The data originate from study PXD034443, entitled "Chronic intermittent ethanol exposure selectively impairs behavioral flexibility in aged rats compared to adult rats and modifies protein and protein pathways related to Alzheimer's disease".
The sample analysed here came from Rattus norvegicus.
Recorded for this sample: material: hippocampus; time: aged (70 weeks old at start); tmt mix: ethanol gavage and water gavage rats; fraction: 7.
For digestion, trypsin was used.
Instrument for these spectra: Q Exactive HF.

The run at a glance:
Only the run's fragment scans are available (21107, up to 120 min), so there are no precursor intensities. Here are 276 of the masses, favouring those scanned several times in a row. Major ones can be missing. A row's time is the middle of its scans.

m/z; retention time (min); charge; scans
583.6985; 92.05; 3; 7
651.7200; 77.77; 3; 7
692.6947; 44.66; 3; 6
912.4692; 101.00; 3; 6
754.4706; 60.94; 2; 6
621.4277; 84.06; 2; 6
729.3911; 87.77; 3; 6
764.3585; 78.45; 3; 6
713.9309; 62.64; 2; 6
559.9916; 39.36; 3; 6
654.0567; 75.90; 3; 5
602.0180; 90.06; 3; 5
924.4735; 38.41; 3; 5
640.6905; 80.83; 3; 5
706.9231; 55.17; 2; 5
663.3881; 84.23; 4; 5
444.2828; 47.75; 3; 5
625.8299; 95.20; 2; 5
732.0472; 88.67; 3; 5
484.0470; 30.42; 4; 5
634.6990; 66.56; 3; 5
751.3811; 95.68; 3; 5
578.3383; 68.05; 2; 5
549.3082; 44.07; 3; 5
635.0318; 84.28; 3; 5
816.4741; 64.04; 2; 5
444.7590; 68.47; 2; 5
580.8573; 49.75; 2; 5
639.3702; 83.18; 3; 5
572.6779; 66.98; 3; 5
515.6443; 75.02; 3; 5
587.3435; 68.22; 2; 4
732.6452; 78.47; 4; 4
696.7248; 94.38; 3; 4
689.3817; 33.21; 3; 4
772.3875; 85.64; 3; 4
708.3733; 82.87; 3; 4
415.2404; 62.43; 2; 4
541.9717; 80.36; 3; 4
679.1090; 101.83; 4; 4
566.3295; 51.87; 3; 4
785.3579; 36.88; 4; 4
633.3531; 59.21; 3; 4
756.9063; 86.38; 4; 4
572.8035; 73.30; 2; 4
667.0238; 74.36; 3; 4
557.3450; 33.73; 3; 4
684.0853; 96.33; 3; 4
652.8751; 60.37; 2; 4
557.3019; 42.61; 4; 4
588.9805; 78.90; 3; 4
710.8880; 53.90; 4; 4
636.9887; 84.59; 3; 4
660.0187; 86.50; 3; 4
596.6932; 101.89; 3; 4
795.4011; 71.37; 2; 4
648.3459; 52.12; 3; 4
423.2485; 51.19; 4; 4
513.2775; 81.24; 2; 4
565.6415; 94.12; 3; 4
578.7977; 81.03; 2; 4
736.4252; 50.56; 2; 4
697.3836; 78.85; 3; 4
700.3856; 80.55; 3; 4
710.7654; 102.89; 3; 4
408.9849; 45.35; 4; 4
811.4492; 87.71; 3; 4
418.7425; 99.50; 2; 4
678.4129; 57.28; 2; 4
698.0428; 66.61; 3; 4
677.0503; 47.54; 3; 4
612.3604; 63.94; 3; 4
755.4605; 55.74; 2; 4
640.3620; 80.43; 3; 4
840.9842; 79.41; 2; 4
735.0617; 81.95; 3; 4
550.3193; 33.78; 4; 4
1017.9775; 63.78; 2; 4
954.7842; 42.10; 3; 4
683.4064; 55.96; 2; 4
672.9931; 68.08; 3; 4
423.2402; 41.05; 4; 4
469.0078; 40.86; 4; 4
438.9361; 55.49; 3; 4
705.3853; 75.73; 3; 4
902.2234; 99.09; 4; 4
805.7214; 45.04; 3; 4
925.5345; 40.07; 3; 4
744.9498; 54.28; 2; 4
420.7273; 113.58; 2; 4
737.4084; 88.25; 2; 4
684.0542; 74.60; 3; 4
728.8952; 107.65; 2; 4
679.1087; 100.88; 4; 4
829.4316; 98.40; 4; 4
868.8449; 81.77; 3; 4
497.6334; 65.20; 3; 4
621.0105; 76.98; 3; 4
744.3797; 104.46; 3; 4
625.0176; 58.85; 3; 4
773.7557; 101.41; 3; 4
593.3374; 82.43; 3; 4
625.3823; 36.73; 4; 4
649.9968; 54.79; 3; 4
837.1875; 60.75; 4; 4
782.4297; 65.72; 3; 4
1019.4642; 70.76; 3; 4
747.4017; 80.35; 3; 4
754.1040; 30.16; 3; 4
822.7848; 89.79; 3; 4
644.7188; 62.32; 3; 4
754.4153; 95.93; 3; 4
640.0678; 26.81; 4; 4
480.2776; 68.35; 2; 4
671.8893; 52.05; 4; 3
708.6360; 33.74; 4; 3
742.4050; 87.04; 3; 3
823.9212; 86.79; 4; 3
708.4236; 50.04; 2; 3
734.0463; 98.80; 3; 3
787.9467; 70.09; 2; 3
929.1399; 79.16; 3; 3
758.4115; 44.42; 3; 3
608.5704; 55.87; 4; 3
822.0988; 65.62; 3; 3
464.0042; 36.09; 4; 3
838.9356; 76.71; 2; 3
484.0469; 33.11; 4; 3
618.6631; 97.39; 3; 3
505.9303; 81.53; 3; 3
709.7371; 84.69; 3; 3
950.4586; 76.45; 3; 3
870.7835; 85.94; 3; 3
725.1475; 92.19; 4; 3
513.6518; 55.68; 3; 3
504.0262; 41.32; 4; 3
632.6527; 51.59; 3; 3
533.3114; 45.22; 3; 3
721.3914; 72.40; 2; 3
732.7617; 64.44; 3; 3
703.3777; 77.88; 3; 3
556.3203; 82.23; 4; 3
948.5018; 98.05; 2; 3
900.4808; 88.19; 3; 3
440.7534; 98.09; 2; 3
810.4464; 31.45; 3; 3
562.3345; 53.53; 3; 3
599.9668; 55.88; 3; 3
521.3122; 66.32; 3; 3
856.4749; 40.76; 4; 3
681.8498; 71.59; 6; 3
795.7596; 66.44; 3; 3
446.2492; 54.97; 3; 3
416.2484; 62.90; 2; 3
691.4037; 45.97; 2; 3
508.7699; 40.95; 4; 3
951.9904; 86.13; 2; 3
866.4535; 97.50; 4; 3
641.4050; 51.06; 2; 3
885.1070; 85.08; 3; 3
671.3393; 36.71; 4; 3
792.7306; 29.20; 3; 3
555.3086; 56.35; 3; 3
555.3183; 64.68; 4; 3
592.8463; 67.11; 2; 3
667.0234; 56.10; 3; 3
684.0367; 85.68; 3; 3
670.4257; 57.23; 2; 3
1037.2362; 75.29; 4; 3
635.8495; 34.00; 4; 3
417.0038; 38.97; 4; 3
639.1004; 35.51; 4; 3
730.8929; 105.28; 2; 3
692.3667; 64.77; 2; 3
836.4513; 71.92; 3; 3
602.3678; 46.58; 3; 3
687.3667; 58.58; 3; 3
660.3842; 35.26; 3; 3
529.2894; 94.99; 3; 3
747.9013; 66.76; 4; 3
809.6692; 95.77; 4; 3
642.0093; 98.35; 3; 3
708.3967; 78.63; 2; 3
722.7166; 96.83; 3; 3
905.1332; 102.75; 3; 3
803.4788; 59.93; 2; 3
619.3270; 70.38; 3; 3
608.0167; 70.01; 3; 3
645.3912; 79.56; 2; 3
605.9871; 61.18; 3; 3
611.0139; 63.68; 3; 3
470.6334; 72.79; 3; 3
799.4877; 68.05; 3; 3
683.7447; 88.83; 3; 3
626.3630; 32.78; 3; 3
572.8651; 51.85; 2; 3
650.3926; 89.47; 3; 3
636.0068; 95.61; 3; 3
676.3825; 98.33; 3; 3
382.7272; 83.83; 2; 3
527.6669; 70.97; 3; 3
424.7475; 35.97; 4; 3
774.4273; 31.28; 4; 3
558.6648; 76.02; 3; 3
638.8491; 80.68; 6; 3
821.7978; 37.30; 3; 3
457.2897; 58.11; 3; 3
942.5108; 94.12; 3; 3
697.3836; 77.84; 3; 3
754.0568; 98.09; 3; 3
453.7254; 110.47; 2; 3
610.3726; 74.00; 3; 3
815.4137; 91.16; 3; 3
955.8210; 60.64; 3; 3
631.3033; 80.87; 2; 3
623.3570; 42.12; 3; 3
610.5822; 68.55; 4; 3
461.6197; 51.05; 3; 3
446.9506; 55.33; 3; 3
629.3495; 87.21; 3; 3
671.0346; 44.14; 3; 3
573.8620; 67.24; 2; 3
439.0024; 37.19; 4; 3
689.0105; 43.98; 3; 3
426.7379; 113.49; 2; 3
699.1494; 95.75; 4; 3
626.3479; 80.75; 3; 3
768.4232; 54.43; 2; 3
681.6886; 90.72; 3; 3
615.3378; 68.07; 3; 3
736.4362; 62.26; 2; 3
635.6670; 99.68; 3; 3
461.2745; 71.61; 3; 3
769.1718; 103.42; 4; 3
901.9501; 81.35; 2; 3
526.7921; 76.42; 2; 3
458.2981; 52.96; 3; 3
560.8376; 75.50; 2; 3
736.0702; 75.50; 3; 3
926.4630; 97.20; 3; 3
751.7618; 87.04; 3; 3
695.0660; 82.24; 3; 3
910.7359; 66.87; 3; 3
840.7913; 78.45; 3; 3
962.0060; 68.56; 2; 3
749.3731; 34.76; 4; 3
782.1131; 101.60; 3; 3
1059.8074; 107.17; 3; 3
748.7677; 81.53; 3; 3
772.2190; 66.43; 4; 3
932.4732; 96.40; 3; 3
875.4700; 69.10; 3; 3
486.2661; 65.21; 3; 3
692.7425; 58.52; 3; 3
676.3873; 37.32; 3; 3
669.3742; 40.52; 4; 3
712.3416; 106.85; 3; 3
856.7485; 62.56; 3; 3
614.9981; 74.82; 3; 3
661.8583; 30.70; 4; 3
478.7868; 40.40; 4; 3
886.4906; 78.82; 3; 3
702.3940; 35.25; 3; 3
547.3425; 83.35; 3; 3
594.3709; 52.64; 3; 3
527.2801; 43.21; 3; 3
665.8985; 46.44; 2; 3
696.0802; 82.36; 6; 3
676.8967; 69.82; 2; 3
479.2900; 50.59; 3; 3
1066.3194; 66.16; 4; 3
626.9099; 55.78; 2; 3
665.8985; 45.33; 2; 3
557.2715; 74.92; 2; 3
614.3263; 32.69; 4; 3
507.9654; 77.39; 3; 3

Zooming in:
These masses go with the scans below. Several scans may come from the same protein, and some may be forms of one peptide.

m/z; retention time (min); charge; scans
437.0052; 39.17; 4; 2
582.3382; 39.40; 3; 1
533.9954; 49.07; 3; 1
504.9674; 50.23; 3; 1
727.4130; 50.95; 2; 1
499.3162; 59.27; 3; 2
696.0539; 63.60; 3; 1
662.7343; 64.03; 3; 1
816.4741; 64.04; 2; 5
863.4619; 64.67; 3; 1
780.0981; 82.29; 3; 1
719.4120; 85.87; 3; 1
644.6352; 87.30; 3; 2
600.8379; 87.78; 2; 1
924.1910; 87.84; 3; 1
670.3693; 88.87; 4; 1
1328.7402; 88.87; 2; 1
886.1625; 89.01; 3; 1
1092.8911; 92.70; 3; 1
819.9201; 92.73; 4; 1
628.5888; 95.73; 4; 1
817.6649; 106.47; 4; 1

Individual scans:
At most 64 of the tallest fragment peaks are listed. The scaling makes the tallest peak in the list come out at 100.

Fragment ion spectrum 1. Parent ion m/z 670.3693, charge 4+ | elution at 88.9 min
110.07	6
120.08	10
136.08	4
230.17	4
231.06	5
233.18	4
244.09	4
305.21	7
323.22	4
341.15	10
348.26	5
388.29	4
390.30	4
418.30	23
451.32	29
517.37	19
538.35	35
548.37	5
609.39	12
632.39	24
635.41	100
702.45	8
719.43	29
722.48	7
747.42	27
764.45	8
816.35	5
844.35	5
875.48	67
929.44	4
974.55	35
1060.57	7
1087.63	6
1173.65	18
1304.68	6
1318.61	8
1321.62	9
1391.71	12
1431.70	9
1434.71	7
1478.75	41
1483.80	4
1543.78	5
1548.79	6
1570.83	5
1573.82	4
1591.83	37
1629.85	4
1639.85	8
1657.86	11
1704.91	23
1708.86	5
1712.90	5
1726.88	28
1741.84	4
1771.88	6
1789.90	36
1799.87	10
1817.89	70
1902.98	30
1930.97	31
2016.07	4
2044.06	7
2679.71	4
Top candidate: no peptide assigned

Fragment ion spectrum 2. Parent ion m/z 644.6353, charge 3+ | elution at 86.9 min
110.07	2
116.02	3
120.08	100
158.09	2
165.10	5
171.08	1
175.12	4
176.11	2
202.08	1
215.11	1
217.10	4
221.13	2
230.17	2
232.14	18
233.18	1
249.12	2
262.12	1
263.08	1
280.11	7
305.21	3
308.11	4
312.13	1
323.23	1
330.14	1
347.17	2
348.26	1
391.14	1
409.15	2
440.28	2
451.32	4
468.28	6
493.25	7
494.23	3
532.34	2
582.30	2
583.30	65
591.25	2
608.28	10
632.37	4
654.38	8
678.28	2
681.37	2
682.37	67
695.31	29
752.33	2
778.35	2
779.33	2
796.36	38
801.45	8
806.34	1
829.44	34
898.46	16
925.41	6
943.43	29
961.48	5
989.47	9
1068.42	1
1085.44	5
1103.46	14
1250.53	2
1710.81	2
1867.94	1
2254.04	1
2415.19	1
Top candidate: (tmtpro)-YDVFC(cam)FTSNFN(deam)GR - secure
Source protein: Hyaluronan and proteoglycan link protein 1 (Hapln1, P03994)
Identified fragments: 120.08 immonium F; 158.09 y_1-NH3; 175.12 y_1; 202.08 int SN; 215.11 y_2-NH3; 221.13 int FT-CO; 232.14 y_2; 249.12 int FT; 262.12 int NF; 280.11 int FC(cam)-CO; 305.21 tag ion; 308.11 int FC(cam); 330.14 y_3-NH3; 347.17 y_3; 391.14 int C(cam)FT-H2O; 409.15 int C(cam)FT; 440.28 a_1; 468.28 b_1; 494.23 y_4; 583.30 b_2; 591.25 y_5-NH3; 608.28 y_5; 654.38 a_3; 678.28 y_6-NH3; 682.37 b_3; 695.31 y_6; 778.35 y_7-H2O; 779.33 y_7-NH3; 796.36 y_7; 801.45 a_4; 829.44 b_4; 925.41 y_8-H2O; 943.43 y_8; 961.48 a_5; 989.47 b_5; 1085.44 y_9-H2O; 1103.46 y_9; 1250.53 y_10

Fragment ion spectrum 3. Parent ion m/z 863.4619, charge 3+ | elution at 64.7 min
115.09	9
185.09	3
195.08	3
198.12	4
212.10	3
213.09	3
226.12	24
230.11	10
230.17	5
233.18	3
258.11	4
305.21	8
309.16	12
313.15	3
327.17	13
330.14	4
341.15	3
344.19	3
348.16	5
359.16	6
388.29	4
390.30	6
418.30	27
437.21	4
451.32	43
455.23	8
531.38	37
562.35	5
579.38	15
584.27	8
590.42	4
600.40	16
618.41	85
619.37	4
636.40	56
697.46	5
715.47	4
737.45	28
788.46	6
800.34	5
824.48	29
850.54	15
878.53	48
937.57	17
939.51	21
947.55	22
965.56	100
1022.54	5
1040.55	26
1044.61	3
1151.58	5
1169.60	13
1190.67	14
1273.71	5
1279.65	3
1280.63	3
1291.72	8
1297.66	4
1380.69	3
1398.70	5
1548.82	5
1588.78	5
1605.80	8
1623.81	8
Top candidate: (tmtpro)-LLSPYSPQTQETDSTGQK(tmtpro) - secure
Source protein: Disco-interacting protein 2 homolog B (Dip2b, A0ABK0M0J6)
Identified fragments: 185.09 int SP; 198.12 int PQ-CO; 212.10 int QT-H2O; 226.12 int PQ; 230.11 int QT; 258.11 int QE; 305.21 tag ion; 309.16 int PQT-H2O; 313.15 int SPQ; 327.17 int PQT; 330.14 int SPY-H2O; 341.15 int TQE-H2O; 348.16 int SPY; 359.16 int TQE; 390.30 a_1; 418.30 b_1; 451.32 y_1; 455.23 int PQTQ; 531.38 b_2; 562.35 y_2-NH3; 579.38 y_2; 584.27 int PQTQE; 590.42 a_3; 600.40 b_3-H2O; 618.41 b_3; 619.37 y_3-NH3; 636.40 y_3; 697.46 b_4-H2O; 715.47 b_4; 737.45 y_4; 824.48 y_5; 850.54 a_5; 878.53 b_5; 937.57 a_6; 939.51 y_6; 947.55 b_6-H2O; 965.56 b_6; 1022.54 y_7-H2O; 1040.55 y_7; 1044.61 b_7-H2O; 1151.58 y_8-H2O; 1169.60 y_8; 1190.67 b_8; 1273.71 b_9-H2O; 1279.65 y_9-H2O; 1280.63 y_9-NH3; 1291.72 b_9; 1297.66 y_9; 1380.69 y_10-H2O; 1398.70 y_10; 1548.82 b_11; 1605.80 y_12-H2O; 1623.81 y_12

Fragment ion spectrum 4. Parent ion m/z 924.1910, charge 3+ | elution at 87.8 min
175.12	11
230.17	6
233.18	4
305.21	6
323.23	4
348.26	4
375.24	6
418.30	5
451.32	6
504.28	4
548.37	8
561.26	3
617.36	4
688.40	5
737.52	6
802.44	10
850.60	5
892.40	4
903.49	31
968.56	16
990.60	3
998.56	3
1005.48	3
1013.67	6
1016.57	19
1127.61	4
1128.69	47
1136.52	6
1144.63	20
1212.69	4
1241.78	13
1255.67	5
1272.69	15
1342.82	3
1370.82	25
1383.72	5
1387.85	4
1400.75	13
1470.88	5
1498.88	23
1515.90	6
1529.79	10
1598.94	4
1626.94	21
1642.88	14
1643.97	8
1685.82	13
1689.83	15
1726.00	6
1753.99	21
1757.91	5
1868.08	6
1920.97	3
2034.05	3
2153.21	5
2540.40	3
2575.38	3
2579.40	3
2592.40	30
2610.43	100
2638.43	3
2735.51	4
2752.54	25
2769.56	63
Top candidate: (tmtpro)-K(tmtpro)LYDIEQQQITNALESIR - secure
Source protein: Lambda-crystallin homolog (Cryl1, Q811X6)
Identified fragments: 175.12 y_1; 305.21 tag ion; 375.24 y_3; 504.28 y_4; 617.36 y_5; 688.40 y_6; 737.52 b_1; 802.44 y_7; 850.60 b_2; 903.49 y_8; 998.56 y_9-H2O; 1013.67 b_3; 1016.57 y_9; 1127.61 y_10-NH3; 1128.69 b_4; 1144.63 y_10; 1241.78 b_5; 1255.67 y_11-NH3; 1272.69 y_11; 1342.82 a_6; 1370.82 b_6; 1383.72 y_12-NH3; 1400.75 y_12; 1470.88 a_7; 1498.88 b_7; 1529.79 y_13; 1598.94 a_8; 1626.94 b_8; 1642.88 y_14; 1757.91 y_15; 1868.08 b_10; 1920.97 y_16; 2034.05 y_17

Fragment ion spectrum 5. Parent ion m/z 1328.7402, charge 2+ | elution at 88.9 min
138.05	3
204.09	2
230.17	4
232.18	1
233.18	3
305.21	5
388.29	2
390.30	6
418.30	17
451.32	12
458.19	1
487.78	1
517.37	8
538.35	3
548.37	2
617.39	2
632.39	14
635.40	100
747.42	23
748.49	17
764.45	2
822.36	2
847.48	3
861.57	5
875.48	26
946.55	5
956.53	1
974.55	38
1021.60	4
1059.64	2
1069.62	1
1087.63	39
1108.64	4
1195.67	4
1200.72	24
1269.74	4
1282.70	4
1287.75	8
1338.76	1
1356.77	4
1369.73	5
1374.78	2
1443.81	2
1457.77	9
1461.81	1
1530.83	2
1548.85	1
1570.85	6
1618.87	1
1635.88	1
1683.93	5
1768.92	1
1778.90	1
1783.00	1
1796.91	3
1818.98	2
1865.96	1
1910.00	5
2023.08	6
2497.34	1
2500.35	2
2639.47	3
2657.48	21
Top candidate: (tmtpro)-IVDDQVILSSSSSC(cam)LLPSK(tmtpro) - secure
Source protein: Lambda-crystallin homolog (Cryl1, Q811X6)
Identified fragments: 305.21 tag ion; 390.30 a_1; 418.30 b_1; 451.32 y_1; 458.19 int VDDQ; 517.37 b_2; 538.35 y_2; 617.39 y_3-H2O; 632.39 b_3; 635.40 y_3; 747.42 b_4; 748.49 y_4; 847.48 a_5; 861.57 y_5; 875.48 b_5; 946.55 a_6; 956.53 b_6-H2O; 974.55 b_6; 1021.60 y_6; 1059.64 a_7; 1069.62 b_7-H2O; 1087.63 b_7; 1108.64 y_7; 1195.67 y_8; 1200.72 b_8; 1269.74 b_9-H2O; 1282.70 y_9; 1287.75 b_9; 1356.77 b_10-H2O; 1369.73 y_10; 1374.78 b_10; 1443.81 b_11-H2O; 1461.81 b_11; 1530.83 b_12-H2O; 1548.85 b_12; 1635.88 b_13

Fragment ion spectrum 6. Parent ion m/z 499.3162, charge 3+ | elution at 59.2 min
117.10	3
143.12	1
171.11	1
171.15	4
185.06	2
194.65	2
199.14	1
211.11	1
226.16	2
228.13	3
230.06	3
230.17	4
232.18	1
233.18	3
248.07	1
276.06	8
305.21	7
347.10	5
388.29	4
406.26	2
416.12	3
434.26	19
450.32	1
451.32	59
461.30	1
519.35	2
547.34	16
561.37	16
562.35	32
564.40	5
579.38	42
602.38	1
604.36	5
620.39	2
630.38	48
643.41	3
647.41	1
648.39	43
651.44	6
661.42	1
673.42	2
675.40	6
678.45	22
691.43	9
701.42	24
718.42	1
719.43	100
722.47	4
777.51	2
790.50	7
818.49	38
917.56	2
Top candidate: (tmtpro)-ELTAVVQK(tmtpro) - secure
Source protein: Small ribosomal subunit protein uS3 (Rps3, P62909)
Identified fragments: 143.12 int AV-CO; 171.11 int AV; 171.15 int VV-CO; 199.14 int VV; 226.16 y_1(2+); 228.13 int VQ; 305.21 tag ion; 406.26 a_1; 434.26 b_1; 451.32 y_1; 519.35 a_2; 547.34 b_2; 561.37 y_2-H2O; 562.35 y_2-NH3; 579.38 y_2; 620.39 a_3; 630.38 b_3-H2O; 648.39 b_3; 661.42 y_3-NH3; 678.45 y_3; 691.43 a_4; 701.42 b_4-H2O; 719.43 b_4; 777.51 y_4; 790.50 a_5; 818.49 b_5; 917.56 b_6

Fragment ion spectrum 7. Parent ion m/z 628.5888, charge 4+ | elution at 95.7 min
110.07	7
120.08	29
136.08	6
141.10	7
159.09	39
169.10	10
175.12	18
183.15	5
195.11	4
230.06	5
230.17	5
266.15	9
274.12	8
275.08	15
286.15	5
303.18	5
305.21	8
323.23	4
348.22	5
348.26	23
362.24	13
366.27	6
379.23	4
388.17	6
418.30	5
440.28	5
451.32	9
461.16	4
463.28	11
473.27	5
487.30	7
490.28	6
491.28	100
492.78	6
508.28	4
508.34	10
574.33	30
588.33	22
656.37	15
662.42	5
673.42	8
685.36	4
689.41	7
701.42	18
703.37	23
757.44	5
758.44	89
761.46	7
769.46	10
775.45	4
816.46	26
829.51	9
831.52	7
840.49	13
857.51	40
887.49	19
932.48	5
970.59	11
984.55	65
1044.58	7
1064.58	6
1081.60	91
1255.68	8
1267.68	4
Top candidate: (tmtpro)-GEPLGVIC(cam)NWPPALESALQR - secure
Source protein: Disco-interacting protein 2 homolog B (Dip2b, A0ABK0M0J6)
Identified fragments: 141.10 int PA-CO; 159.09 immonium W; 169.10 int PA; 175.12 y_1; 195.11 int PP; 266.15 int PPA; 274.12 int IC(cam); 275.08 int C(cam)N; 286.15 y_2-NH3; 303.18 y_2; 305.21 tag ion; 362.24 b_1; 379.23 int PPAL; 388.17 int IC(cam)N; 461.16 int C(cam)NW; 463.28 a_2; 473.27 b_2-H2O; 487.30 y_4; 491.28 b_2; 492.78 y_9(2+); 508.28 int PPALE; 574.33 y_5; 588.33 b_3; 673.42 a_4; 685.36 y_6-H2O; 701.42 b_4; 703.37 y_6; 758.44 b_5; 816.46 y_7; 829.51 a_6; 857.51 b_6; 887.49 y_8; 970.59 b_7; 984.55 y_9; 1064.58 y_10-NH3; 1081.60 y_10; 1267.68 y_11

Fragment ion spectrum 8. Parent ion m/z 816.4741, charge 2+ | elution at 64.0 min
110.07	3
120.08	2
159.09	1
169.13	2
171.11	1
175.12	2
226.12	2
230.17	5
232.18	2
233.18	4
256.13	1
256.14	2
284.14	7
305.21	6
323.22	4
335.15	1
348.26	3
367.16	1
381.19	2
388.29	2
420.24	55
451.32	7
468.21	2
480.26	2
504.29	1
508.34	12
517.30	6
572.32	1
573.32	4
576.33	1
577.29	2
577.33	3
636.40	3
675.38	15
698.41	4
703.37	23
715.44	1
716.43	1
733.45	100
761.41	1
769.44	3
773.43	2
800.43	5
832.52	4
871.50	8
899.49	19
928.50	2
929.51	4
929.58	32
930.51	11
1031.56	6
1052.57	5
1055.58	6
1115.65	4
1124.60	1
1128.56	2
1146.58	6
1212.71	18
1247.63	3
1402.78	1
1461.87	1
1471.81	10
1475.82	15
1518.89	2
Top candidate: (tmtpro)-DPWPVPQGK(tmtpro) - secure
Source protein: Protein transport protein SEC23 (Sec23a, F7F6X6)
Identified fragments: 159.09 immonium W; 226.12 int PQ; 256.14 int PW-CO; 284.14 int PW; 305.21 tag ion; 381.19 int PWP; 420.24 b_1; 451.32 y_1; 480.26 int PWPV; 508.34 y_2; 517.30 b_2; 636.40 y_3; 675.38 a_3; 703.37 b_3; 715.44 y_4-H2O; 716.43 y_4-NH3; 733.45 y_4; 800.43 b_4; 832.52 y_5; 871.50 a_5; 899.49 b_5; 929.58 y_6; 1115.65 y_7; 1124.60 b_7; 1212.71 y_8

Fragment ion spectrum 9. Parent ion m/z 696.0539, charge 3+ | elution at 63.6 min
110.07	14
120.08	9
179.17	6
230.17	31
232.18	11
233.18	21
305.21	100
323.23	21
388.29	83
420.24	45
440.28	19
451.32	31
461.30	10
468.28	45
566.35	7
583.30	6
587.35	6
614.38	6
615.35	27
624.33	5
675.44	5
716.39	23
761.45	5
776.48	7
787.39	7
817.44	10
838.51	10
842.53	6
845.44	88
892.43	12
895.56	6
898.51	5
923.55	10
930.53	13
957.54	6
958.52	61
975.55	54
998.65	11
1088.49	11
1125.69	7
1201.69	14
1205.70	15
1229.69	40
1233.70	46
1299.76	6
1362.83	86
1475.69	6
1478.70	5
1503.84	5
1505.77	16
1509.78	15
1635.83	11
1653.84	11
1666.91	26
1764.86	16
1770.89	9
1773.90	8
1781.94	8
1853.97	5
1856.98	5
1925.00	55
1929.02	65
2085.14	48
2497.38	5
Top candidate: (tmtpro)-N(deam)YGFWDK(tmtpro)DK(tmtpro) - uncertain
Source protein: Hyaluronan and proteoglycan link protein 1 (Hapln1, P03994), if the peptide is right
Identified fragments: 120.08 immonium F; 305.21 tag ion; 420.24 b_1; 451.32 y_1; 566.35 y_2; 583.30 b_2; 787.39 b_4; 998.65 y_3; 1088.49 b_6; 1299.76 y_5; 1503.84 y_7; 1635.83 b_8; 1666.91 y_8

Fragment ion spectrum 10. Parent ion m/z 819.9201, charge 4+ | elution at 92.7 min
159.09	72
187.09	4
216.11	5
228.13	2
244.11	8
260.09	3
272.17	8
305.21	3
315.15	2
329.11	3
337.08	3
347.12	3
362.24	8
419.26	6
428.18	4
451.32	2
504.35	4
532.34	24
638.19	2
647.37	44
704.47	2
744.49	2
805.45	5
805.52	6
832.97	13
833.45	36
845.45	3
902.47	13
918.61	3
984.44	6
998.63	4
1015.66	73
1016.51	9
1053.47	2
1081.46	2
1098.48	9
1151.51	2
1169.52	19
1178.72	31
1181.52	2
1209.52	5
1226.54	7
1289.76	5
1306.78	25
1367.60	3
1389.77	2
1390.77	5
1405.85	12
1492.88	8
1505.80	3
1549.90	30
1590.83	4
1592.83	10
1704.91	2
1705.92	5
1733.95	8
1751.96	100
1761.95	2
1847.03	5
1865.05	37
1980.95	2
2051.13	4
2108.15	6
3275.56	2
Top candidate: (tmtpro)-GGLDWC(triox)NAGWLSDGSVQYPITK(tmtpro)PR - probable
Source protein: Hyaluronan and proteoglycan link protein 1 (Hapln1, P03994)
Identified fragments: 159.09 immonium W; 216.11 int GW-CO; 228.13 int VQ; 244.11 int GW; 260.09 int SDG; 272.17 y_2; 305.21 tag ion; 315.15 int AGW; 337.08 int C(triox)NA; 347.12 int SDGS; 362.24 b_1; 419.26 b_2; 504.35 a_3; 532.34 b_3; 647.37 b_4; 704.47 y_3; 744.49 int PITK(tmtpro); 805.45 a_5; 805.52 y_4; 832.97 y_12(2+); 833.45 b_5; 918.61 y_5; 984.44 b_6; 998.63 y_6-NH3; 1015.66 y_6; 1081.46 b_7-NH3; 1098.48 b_7; 1151.51 b_8-H2O; 1169.52 b_8; 1178.72 y_7; 1209.52 b_9-NH3; 1226.54 b_9; 1289.76 y_8-NH3; 1306.78 y_8; 1405.85 y_9; 1492.88 y_10; 1549.90 y_11; 1733.95 y_13-H2O; 1751.96 y_13; 1847.03 y_14-H2O; 1865.05 y_14; 2051.13 y_15; 2108.15 y_16

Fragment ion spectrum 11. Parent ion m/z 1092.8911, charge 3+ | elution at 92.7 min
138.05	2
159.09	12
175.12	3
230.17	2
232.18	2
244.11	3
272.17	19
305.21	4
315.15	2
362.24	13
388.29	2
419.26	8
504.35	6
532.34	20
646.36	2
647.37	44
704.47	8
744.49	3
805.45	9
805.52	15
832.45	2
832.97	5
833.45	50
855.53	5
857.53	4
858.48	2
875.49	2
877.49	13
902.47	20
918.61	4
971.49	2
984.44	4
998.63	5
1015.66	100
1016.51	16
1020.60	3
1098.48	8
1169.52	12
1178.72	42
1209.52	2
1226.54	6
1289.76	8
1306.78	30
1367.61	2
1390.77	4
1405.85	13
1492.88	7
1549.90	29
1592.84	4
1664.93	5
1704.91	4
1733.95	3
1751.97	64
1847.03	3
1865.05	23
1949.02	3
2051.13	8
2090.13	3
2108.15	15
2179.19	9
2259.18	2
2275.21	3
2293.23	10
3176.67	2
Same neutral mass as scan 10, at another charge and at about the same time. Recurring here: scan 10's y_9, y_10, y_11, y_12(2+), y_13, y_14, y_15 and y_16.
Top candidate: (tmtpro)-GGLDWC(triox)NAGWLSDGSVQYPITK(tmtpro)PR - probable
Source protein: Hyaluronan and proteoglycan link protein 1 (Hapln1, P03994)
Identified fragments: 159.09 immonium W; 175.12 y_1; 244.11 int GW; 272.17 y_2; 305.21 tag ion; 315.15 int AGW; 362.24 b_1; 419.26 b_2; 504.35 a_3; 532.34 b_3; 647.37 b_4; 704.47 y_3; 744.49 int PITK(tmtpro); 805.45 a_5; 805.52 y_4; 832.97 y_12(2+); 833.45 b_5; 918.61 y_5; 984.44 b_6; 998.63 y_6-NH3; 1015.66 y_6; 1098.48 b_7; 1169.52 b_8; 1178.72 y_7; 1209.52 b_9-NH3; 1226.54 b_9; 1289.76 y_8-NH3; 1306.78 y_8; 1405.85 y_9; 1492.88 y_10; 1549.90 y_11; 1664.93 y_12; 1733.95 y_13-H2O; 1751.97 y_13; 1847.03 y_14-H2O; 1865.05 y_14; 2051.13 y_15; 2090.13 y_16-H2O; 2108.15 y_16; 2179.19 y_17; 2275.21 y_18-H2O; 2293.23 y_18

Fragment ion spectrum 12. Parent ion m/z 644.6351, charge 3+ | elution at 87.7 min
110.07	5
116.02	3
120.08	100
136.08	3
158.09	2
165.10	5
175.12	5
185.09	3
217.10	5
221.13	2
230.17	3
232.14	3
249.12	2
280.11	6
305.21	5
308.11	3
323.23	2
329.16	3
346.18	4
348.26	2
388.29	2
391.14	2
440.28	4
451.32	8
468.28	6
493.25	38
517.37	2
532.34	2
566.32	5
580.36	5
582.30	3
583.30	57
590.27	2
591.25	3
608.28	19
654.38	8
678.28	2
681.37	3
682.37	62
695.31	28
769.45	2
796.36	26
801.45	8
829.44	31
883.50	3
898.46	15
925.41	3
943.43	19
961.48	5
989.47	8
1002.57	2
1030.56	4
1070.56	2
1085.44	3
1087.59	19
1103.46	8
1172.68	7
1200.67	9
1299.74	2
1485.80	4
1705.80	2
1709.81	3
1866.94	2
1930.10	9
The same precursor as scan 2. A modification may sit on another residue here, which would move the fragments between the two sites. Recurring here: scan 2's b_5, y_1, y_2, y_5, y_6, y_7, y_8 and y_9.
Top candidate: (tmtpro)-YDVFC(cam)FTSN(deam)FNGR - secure
Source protein: Hyaluronan and proteoglycan link protein 1 (Hapln1, P03994)
Identified fragments: 120.08 immonium F; 136.08 immonium Y; 158.09 y_1-NH3; 175.12 y_1; 221.13 int FT-CO; 232.14 y_2; 249.12 int FT; 280.11 int FC(cam)-CO; 305.21 tag ion; 308.11 int FC(cam); 329.16 y_3-NH3; 346.18 y_3; 440.28 a_1; 468.28 b_1; 493.25 y_4; 583.30 b_2; 591.25 y_5-NH3; 608.28 y_5; 654.38 a_3; 678.28 y_6-NH3; 682.37 b_3; 695.31 y_6; 796.36 y_7; 801.45 a_4; 829.44 b_4; 925.41 y_8-H2O; 943.43 y_8; 961.48 a_5; 989.47 b_5; 1085.44 y_9-H2O; 1103.46 y_9

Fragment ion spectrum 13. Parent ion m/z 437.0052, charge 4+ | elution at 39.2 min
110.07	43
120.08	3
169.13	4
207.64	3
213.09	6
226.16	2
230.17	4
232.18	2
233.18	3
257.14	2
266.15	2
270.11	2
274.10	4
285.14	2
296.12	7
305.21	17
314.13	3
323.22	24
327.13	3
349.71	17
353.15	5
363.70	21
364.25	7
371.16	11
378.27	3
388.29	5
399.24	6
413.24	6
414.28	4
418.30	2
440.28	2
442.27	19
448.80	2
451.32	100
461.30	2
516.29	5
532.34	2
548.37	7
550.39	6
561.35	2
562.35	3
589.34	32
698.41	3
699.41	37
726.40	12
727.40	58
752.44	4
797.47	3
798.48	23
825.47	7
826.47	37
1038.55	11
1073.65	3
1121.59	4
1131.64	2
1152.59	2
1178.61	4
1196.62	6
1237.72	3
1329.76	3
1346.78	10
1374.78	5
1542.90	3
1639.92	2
Top candidate: (tmtpro)-HFHVPDTGVK(tmtpro) - secure
Source protein: Isoform 2 of Actin-binding LIM protein 2 (Ablim2, Q6KC51-2) (or a close relative)
Identified fragments: 110.07 immonium H; 120.08 immonium F; 213.09 int PD; 226.16 y_1(2+); 257.14 int FH-CO; 274.10 int DTG; 285.14 int FH; 296.12 int PDT-H2O; 305.21 tag ion; 314.13 int PDT; 363.70 b_3(2+); 371.16 int PDTG; 413.24 b_4(2+); 414.28 a_1; 442.27 b_1; 451.32 y_1; 550.39 y_2; 561.35 a_2; 589.34 b_2; 698.41 a_3; 726.40 b_3; 797.47 a_4; 825.47 b_4

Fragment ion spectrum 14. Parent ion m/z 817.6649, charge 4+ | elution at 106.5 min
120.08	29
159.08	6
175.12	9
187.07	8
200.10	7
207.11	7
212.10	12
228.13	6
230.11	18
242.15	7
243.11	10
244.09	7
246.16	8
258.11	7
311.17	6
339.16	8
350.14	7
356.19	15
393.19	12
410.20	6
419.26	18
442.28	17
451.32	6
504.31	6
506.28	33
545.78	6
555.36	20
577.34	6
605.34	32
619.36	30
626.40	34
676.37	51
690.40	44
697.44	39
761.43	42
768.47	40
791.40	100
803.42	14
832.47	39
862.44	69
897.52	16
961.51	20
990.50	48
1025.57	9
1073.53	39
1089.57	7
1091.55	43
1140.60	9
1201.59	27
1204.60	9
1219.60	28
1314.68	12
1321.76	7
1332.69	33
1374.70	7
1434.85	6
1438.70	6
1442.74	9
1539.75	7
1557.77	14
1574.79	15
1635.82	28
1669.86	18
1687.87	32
Top candidate: (tmtpro)-NWADAQTQIQNIAASFDQEAAAILM(ox)AR - secure
Source protein: Protein transport protein SEC23 (Sec23a, F7F6X6)
Identified fragments: 120.08 immonium F; 159.08 int AS; 175.12 y_1; 187.07 int AD; 200.10 int AQ; 212.10 int QT-H2O; 228.13 int NI; 230.11 int QT; 242.15 int QI; 243.11 int QN; 244.09 int DQ; 246.16 y_2; 258.11 int QE; 350.14 int SFD; 356.19 int IQN; 393.19 y_3; 419.26 b_1; 442.28 y_4-CH4SO; 506.28 y_4; 555.36 y_5-CH4SO; 577.34 a_2; 605.34 b_2; 619.36 y_5; 626.40 y_6-CH4SO; 676.37 b_3; 690.40 y_6; 697.44 y_7-CH4SO; 761.43 y_7; 768.47 y_8-CH4SO; 791.40 b_4; 832.47 y_8; 862.44 b_5; 897.52 y_9-CH4SO; 961.51 y_9; 990.50 b_6; 1025.57 y_10-CH4SO; 1073.53 b_7-H2O; 1089.57 y_10; 1091.55 b_7; 1140.60 y_11-CH4SO; 1201.59 b_8-H2O; 1204.60 y_11; 1219.60 b_8; 1314.68 b_9-H2O; 1332.69 b_9; 1374.70 y_13-CH4SO; 1438.70 y_13; 1442.74 b_10-H2O; 1557.77 b_11-NH3; 1574.79 b_11; 1669.86 b_12-H2O; 1687.87 b_12

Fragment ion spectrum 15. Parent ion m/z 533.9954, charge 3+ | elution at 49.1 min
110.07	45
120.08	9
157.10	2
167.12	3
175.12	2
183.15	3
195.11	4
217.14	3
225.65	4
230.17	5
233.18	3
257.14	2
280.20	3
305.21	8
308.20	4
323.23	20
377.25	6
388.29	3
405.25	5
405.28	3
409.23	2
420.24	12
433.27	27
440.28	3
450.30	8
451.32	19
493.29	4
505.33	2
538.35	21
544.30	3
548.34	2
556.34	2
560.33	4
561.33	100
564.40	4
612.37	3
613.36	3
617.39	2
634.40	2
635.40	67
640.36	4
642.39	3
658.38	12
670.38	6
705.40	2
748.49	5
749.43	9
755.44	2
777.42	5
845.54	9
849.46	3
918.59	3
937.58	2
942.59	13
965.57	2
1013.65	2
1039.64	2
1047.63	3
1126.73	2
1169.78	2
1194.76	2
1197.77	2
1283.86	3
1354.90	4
Top candidate: (tmtpro)-QQPPPLPSK(tmtpro) - secure
Source protein: Dedicator of cyto-kinesis 1 (Dock1, A0ABK0LYE1)
Identified fragments: 167.12 int PP-CO; 195.11 int PP; 305.21 tag ion; 308.20 int PPL; 405.25 int PPPL; 405.28 a_1; 433.27 b_1; 451.32 y_1; 538.35 y_2; 544.30 b_2-NH3; 561.33 b_2; 617.39 y_3-H2O; 635.40 y_3; 658.38 b_3; 748.49 y_4; 755.44 b_4; 845.54 y_5; 937.58 a_6; 942.59 y_6; 965.57 b_6; 1039.64 y_7

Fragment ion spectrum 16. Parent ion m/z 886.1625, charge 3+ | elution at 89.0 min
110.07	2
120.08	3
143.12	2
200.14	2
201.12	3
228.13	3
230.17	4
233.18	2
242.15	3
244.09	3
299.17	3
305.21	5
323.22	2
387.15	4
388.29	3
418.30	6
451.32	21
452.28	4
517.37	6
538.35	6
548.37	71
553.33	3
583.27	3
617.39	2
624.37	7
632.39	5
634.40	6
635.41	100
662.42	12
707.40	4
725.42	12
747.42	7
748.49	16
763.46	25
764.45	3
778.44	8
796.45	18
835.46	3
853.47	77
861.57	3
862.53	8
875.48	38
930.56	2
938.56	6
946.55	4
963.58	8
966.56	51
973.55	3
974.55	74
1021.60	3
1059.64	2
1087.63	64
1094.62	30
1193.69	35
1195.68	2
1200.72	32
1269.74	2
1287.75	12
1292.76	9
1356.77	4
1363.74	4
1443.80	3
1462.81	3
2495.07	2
The same neutral mass as scan 5, at another charge and at about the same time. Shared peaks include scan 5's b_9, y_1, y_2, y_3, y_4, y_5, y_6 and y_8.
Top candidate: (tmtpro)-IVDDQVILSSSSSC(cam)LLPSK(tmtpro) - secure
Source protein: Lambda-crystallin homolog (Cryl1, Q811X6)
Identified fragments: 200.14 int QV-CO; 201.12 int LS; 228.13 int QV; 244.09 int DQ; 305.21 tag ion; 418.30 b_1; 451.32 y_1; 517.37 b_2; 538.35 y_2; 617.39 y_3-H2O; 632.39 b_3; 635.41 y_3; 747.42 b_4; 748.49 y_4; 861.57 y_5; 875.48 b_5; 946.55 a_6; 974.55 b_6; 1021.60 y_6; 1059.64 a_7; 1087.63 b_7; 1195.68 y_8; 1200.72 b_8; 1269.74 b_9-H2O; 1287.75 b_9; 1356.77 b_10-H2O; 1443.80 b_11-H2O

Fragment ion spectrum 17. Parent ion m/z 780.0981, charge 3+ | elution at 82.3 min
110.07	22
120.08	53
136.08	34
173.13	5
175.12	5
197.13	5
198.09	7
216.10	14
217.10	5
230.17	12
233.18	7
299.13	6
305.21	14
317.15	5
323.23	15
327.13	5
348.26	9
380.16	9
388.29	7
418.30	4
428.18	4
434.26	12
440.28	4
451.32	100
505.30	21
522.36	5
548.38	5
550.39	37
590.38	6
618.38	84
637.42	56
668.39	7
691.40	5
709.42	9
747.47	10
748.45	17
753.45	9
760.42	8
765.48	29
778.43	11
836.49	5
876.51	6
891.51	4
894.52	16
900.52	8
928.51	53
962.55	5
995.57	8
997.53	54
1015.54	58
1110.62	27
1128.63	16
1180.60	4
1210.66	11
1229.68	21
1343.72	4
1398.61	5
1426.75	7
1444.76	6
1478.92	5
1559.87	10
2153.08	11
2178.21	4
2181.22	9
Top candidate: (tmtpro)-EALYFSLTNTEQSVK(tmtpro) - secure
Source protein: Nidogen-2 (Nid2, B5DFC9)
Identified fragments: 120.08 immonium F; 136.08 immonium Y; 198.09 int TN-H2O; 216.10 int TN; 299.13 int TNT-H2O; 305.21 tag ion; 317.15 int TNT; 434.26 b_1; 451.32 y_1; 505.30 b_2; 550.39 y_2; 590.38 a_3; 618.38 b_3; 637.42 y_3; 747.47 y_4-H2O; 748.45 y_4-NH3; 765.48 y_4; 876.51 y_5-H2O; 894.52 y_5; 900.52 a_5; 928.51 b_5; 995.57 y_6; 997.53 b_6-H2O; 1015.54 b_6; 1110.62 b_7-H2O; 1128.63 b_7; 1210.66 y_8; 1229.68 b_8; 1343.72 b_9; 1426.75 b_10-H2O; 1444.76 b_10

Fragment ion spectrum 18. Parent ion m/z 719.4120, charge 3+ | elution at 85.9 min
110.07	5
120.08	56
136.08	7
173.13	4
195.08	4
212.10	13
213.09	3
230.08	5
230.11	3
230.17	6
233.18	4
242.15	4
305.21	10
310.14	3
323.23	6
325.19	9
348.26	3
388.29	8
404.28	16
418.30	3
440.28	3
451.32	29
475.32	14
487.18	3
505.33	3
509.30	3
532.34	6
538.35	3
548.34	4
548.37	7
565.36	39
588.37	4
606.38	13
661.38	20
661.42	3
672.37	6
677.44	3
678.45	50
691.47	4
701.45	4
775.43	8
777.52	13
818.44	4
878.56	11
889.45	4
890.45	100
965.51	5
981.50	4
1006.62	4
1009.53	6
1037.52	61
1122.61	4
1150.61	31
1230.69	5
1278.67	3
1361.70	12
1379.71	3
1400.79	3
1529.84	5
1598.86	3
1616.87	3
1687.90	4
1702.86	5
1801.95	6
Top candidate: (tmtpro)-VAGENDFLQTVINK(tmtpro) - secure
Source protein: Dedicator of cyto-kinesis 1 (Dock1, A0ABK0LYE1)
Identified fragments: 120.08 immonium F; 212.10 int QT-H2O; 230.08 int ND; 230.11 int QT; 242.15 int LQ; 305.21 tag ion; 404.28 b_1; 451.32 y_1; 475.32 b_2; 532.34 b_3; 548.34 y_2-NH3; 565.36 y_2; 661.38 b_4; 661.42 y_3-NH3; 678.45 y_3; 775.43 b_5; 777.52 y_4; 878.56 y_5; 890.45 b_6; 1006.62 y_6; 1009.53 a_7; 1037.52 b_7; 1122.61 a_8; 1150.61 b_8; 1278.67 b_9; 1361.70 b_10-H2O; 1379.71 b_10; 1687.90 b_13-H2O

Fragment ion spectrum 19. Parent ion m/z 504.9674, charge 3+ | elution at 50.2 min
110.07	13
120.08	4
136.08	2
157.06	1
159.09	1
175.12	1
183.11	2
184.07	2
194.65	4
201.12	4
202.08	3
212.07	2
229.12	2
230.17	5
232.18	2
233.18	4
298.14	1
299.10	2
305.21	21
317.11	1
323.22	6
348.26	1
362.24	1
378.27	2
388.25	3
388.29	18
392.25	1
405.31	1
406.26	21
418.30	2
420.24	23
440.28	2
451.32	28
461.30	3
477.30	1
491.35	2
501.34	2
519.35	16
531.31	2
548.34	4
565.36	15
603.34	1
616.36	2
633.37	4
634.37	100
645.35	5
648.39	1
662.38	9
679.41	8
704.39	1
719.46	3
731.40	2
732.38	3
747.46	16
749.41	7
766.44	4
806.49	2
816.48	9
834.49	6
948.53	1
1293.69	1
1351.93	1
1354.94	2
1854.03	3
Top candidate: (tmtpro)-TIDLSNNK(tmtpro) - secure
Source protein: Leucine-rich repeat-containing protein 57 (Lrrc57, Q5FVI3)
Identified fragments: 183.11 int LS-H2O; 184.07 int SN-H2O; 201.12 int LS; 202.08 int SN; 229.12 int ID; 305.21 tag ion; 378.27 a_1; 406.26 b_1; 451.32 y_1; 491.35 a_2; 501.34 b_2-H2O; 519.35 b_2; 548.34 y_2-NH3; 565.36 y_2; 616.36 b_3-H2O; 634.37 b_3; 662.38 y_3-NH3; 679.41 y_3; 719.46 a_4; 747.46 b_4; 749.41 y_4-NH3; 766.44 y_4; 806.49 a_5; 816.48 b_5-H2O; 834.49 b_5; 948.53 b_6

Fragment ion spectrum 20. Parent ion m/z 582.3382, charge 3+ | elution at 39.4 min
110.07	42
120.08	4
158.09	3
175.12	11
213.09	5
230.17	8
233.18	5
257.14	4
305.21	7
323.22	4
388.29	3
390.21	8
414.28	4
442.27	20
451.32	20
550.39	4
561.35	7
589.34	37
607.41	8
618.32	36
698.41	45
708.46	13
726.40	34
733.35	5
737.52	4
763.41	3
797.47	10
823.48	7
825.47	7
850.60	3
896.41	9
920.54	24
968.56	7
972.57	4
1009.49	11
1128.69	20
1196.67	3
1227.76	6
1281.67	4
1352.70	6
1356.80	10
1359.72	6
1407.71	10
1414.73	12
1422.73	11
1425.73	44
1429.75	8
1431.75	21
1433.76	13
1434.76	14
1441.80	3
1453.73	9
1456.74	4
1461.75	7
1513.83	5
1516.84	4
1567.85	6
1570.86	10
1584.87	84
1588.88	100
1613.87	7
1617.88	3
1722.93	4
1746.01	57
Same neutral mass as scan 13, at another charge and at about the same time. The peaks in common include that scan's b_1, b_2, b_3, b_4, y_1 and y_2.
Top candidate: (tmtpro)-HFHVPDTGVK(tmtpro) - secure
Source protein: Isoform 2 of Actin-binding LIM protein 2 (Ablim2, Q6KC51-2) (or a close relative)
Identified fragments: 110.07 immonium H; 120.08 immonium F; 305.21 tag ion; 414.28 a_1; 442.27 b_1; 451.32 y_1; 550.39 y_2; 561.35 a_2; 589.34 b_2; 607.41 y_3; 698.41 a_3; 708.46 y_4; 726.40 b_3; 797.47 a_4; 823.48 y_5; 825.47 b_4; 920.54 y_6

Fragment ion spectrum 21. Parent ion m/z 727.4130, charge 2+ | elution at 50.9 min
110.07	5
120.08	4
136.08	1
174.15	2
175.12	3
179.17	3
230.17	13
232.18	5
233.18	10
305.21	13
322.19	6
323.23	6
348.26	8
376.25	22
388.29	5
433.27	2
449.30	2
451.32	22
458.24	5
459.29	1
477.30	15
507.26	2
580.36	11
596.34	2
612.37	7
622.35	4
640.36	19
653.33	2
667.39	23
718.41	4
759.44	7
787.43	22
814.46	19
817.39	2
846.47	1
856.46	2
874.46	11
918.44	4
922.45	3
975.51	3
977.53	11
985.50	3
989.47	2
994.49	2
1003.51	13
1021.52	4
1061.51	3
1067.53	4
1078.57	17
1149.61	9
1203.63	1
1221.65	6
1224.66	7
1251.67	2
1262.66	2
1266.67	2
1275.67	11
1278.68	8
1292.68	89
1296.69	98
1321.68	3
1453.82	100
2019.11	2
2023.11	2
Top candidate: (tmtpro)-ATYFSEK(tmtpro) - secure
Source protein: COMM domain containing 7 (Commd7, A0ABK0LV51)
Identified fragments: 120.08 immonium F; 136.08 immonium Y; 305.21 tag ion; 348.26 a_1; 376.25 b_1; 449.30 a_2; 451.32 y_1; 459.29 b_2-H2O; 477.30 b_2; 580.36 y_2; 612.37 a_3; 622.35 b_3-H2O; 640.36 b_3; 667.39 y_3; 718.41 prec-H2O(2+); 759.44 a_4; 787.43 b_4; 814.46 y_4; 846.47 a_5; 856.46 b_5-H2O; 874.46 b_5; 975.51 a_6; 977.53 y_5; 985.50 b_6-H2O; 1003.51 b_6; 1078.57 y_6; 1453.82 prec

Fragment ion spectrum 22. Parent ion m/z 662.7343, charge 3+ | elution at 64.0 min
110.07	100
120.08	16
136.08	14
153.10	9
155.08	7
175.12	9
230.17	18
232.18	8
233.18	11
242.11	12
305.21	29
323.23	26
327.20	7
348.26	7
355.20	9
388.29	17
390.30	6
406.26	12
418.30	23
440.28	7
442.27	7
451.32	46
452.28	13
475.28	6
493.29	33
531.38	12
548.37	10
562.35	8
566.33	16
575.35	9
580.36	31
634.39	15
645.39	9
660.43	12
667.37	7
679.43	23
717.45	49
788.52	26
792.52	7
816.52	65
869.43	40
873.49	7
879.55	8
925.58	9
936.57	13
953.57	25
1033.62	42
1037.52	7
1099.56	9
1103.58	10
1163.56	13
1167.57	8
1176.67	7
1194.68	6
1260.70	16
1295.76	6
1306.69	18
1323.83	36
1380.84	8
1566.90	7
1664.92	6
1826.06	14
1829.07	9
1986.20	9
Top candidate: (tmtpro)-LIEGVHPGSLVEK(tmtpro) - secure
Source protein: Stromal interaction molecule 1 (Stim1, P84903)
Identified fragments: 110.07 immonium H; 155.08 int PG; 242.11 int PGS; 305.21 tag ion; 355.20 int PGSL; 390.30 a_1; 418.30 b_1; 451.32 y_1; 531.38 b_2; 562.35 y_2-H2O; 580.36 y_2; 660.43 b_3; 679.43 y_3; 717.45 b_4; 788.52 a_5; 792.52 y_4; 816.52 b_5; 879.55 y_5; 925.58 a_6; 936.57 y_6; 953.57 b_6; 1033.62 y_7; 1176.67 b_9-H2O; 1194.68 b_9; 1986.20 prec

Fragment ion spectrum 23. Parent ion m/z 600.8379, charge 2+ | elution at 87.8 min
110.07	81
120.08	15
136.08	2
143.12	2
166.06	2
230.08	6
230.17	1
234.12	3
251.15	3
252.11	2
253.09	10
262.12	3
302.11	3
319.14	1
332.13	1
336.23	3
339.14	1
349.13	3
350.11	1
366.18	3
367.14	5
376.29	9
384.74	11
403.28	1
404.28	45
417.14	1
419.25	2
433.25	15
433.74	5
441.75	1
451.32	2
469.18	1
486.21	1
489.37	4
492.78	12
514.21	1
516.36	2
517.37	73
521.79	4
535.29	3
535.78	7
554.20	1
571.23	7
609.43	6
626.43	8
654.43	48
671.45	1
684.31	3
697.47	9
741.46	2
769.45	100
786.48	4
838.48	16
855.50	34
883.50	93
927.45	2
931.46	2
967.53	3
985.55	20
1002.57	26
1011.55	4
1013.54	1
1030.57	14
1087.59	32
Top candidate: unidentified

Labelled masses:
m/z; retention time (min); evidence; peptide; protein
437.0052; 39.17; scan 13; (tmtpro)-HFHVPDTGVK(tmtpro); Ablim2 (or a close relative)
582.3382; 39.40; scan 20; (tmtpro)-HFHVPDTGVK(tmtpro); Ablim2 (or a close relative)
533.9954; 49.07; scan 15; (tmtpro)-QQPPPLPSK(tmtpro); Dock1
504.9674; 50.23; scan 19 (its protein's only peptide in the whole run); (tmtpro)-TIDLSNNK(tmtpro); Lrrc57 (rests on one peptide)
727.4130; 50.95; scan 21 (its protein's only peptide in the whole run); (tmtpro)-ATYFSEK(tmtpro); Commd7 (rests on one peptide)
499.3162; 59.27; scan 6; (tmtpro)-ELTAVVQK(tmtpro); Rps3
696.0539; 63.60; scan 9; (tmtpro)-N(deam)YGFWDK(tmtpro)DK(tmtpro) (uncertain); Hapln1, if the peptide is right
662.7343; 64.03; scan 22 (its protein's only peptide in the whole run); (tmtpro)-LIEGVHPGSLVEK(tmtpro); Stim1 (rests on one peptide)
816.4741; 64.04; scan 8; (tmtpro)-DPWPVPQGK(tmtpro); Sec23a
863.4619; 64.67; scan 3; (tmtpro)-LLSPYSPQTQETDSTGQK(tmtpro); Dip2b
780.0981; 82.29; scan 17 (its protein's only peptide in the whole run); (tmtpro)-EALYFSLTNTEQSVK(tmtpro); Nid2 (rests on one peptide)
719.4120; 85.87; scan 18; (tmtpro)-VAGENDFLQTVINK(tmtpro); Dock1
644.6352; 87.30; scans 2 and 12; (tmtpro)-YDVFC(cam)FTSNFN(deam)GR; Hapln1
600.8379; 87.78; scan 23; unknown; -
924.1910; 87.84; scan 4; (tmtpro)-K(tmtpro)LYDIEQQQITNALESIR; Cryl1
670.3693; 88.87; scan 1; unknown; -
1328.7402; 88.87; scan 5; (tmtpro)-IVDDQVILSSSSSC(cam)LLPSK(tmtpro); Cryl1
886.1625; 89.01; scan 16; (tmtpro)-IVDDQVILSSSSSC(cam)LLPSK(tmtpro); Cryl1
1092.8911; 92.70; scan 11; (tmtpro)-GGLDWC(triox)NAGWLSDGSVQYPITK(tmtpro)PR; Hapln1
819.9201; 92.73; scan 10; (tmtpro)-GGLDWC(triox)NAGWLSDGSVQYPITK(tmtpro)PR; Hapln1
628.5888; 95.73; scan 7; (tmtpro)-GEPLGVIC(cam)NWPPALESALQR; Dip2b
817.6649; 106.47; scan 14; (tmtpro)-NWADAQTQIQNIAASFDQEAAAILM(ox)AR; Sec23a

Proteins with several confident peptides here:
- Scans 2, 10, 11 and 12: 2 peptides of Hyaluronan and proteoglycan link protein 1 (Hapln1, P03994). These scans cover residues 200-223 and 248-260 of its 354 residues. Scan 9 may belong here too.
- Scans 3 and 7: 2 peptides of Disco-interacting protein 2 homolog B (Dip2b, A0ABK0M0J6). These scans cover residues 48-65 and 323-342 of its 1618 residues.
- Scans 4, 5 and 16: 2 peptides of Lambda-crystallin homolog (Cryl1, Q811X6). These scans cover residues 33-50 and 112-130 of its 319 residues.
- Scans 8 and 14: 2 peptides of Protein transport protein SEC23 (Sec23a, F7F6X6). These scans cover residues 250-258 and 502-528 of its 765 residues.
- Scans 15 and 18: 2 peptides of Dedicator of cyto-kinesis 1 (Dock1, A0ABK0LYE1). These scans cover residues 375-388 and 1855-1863 of its 1885 residues.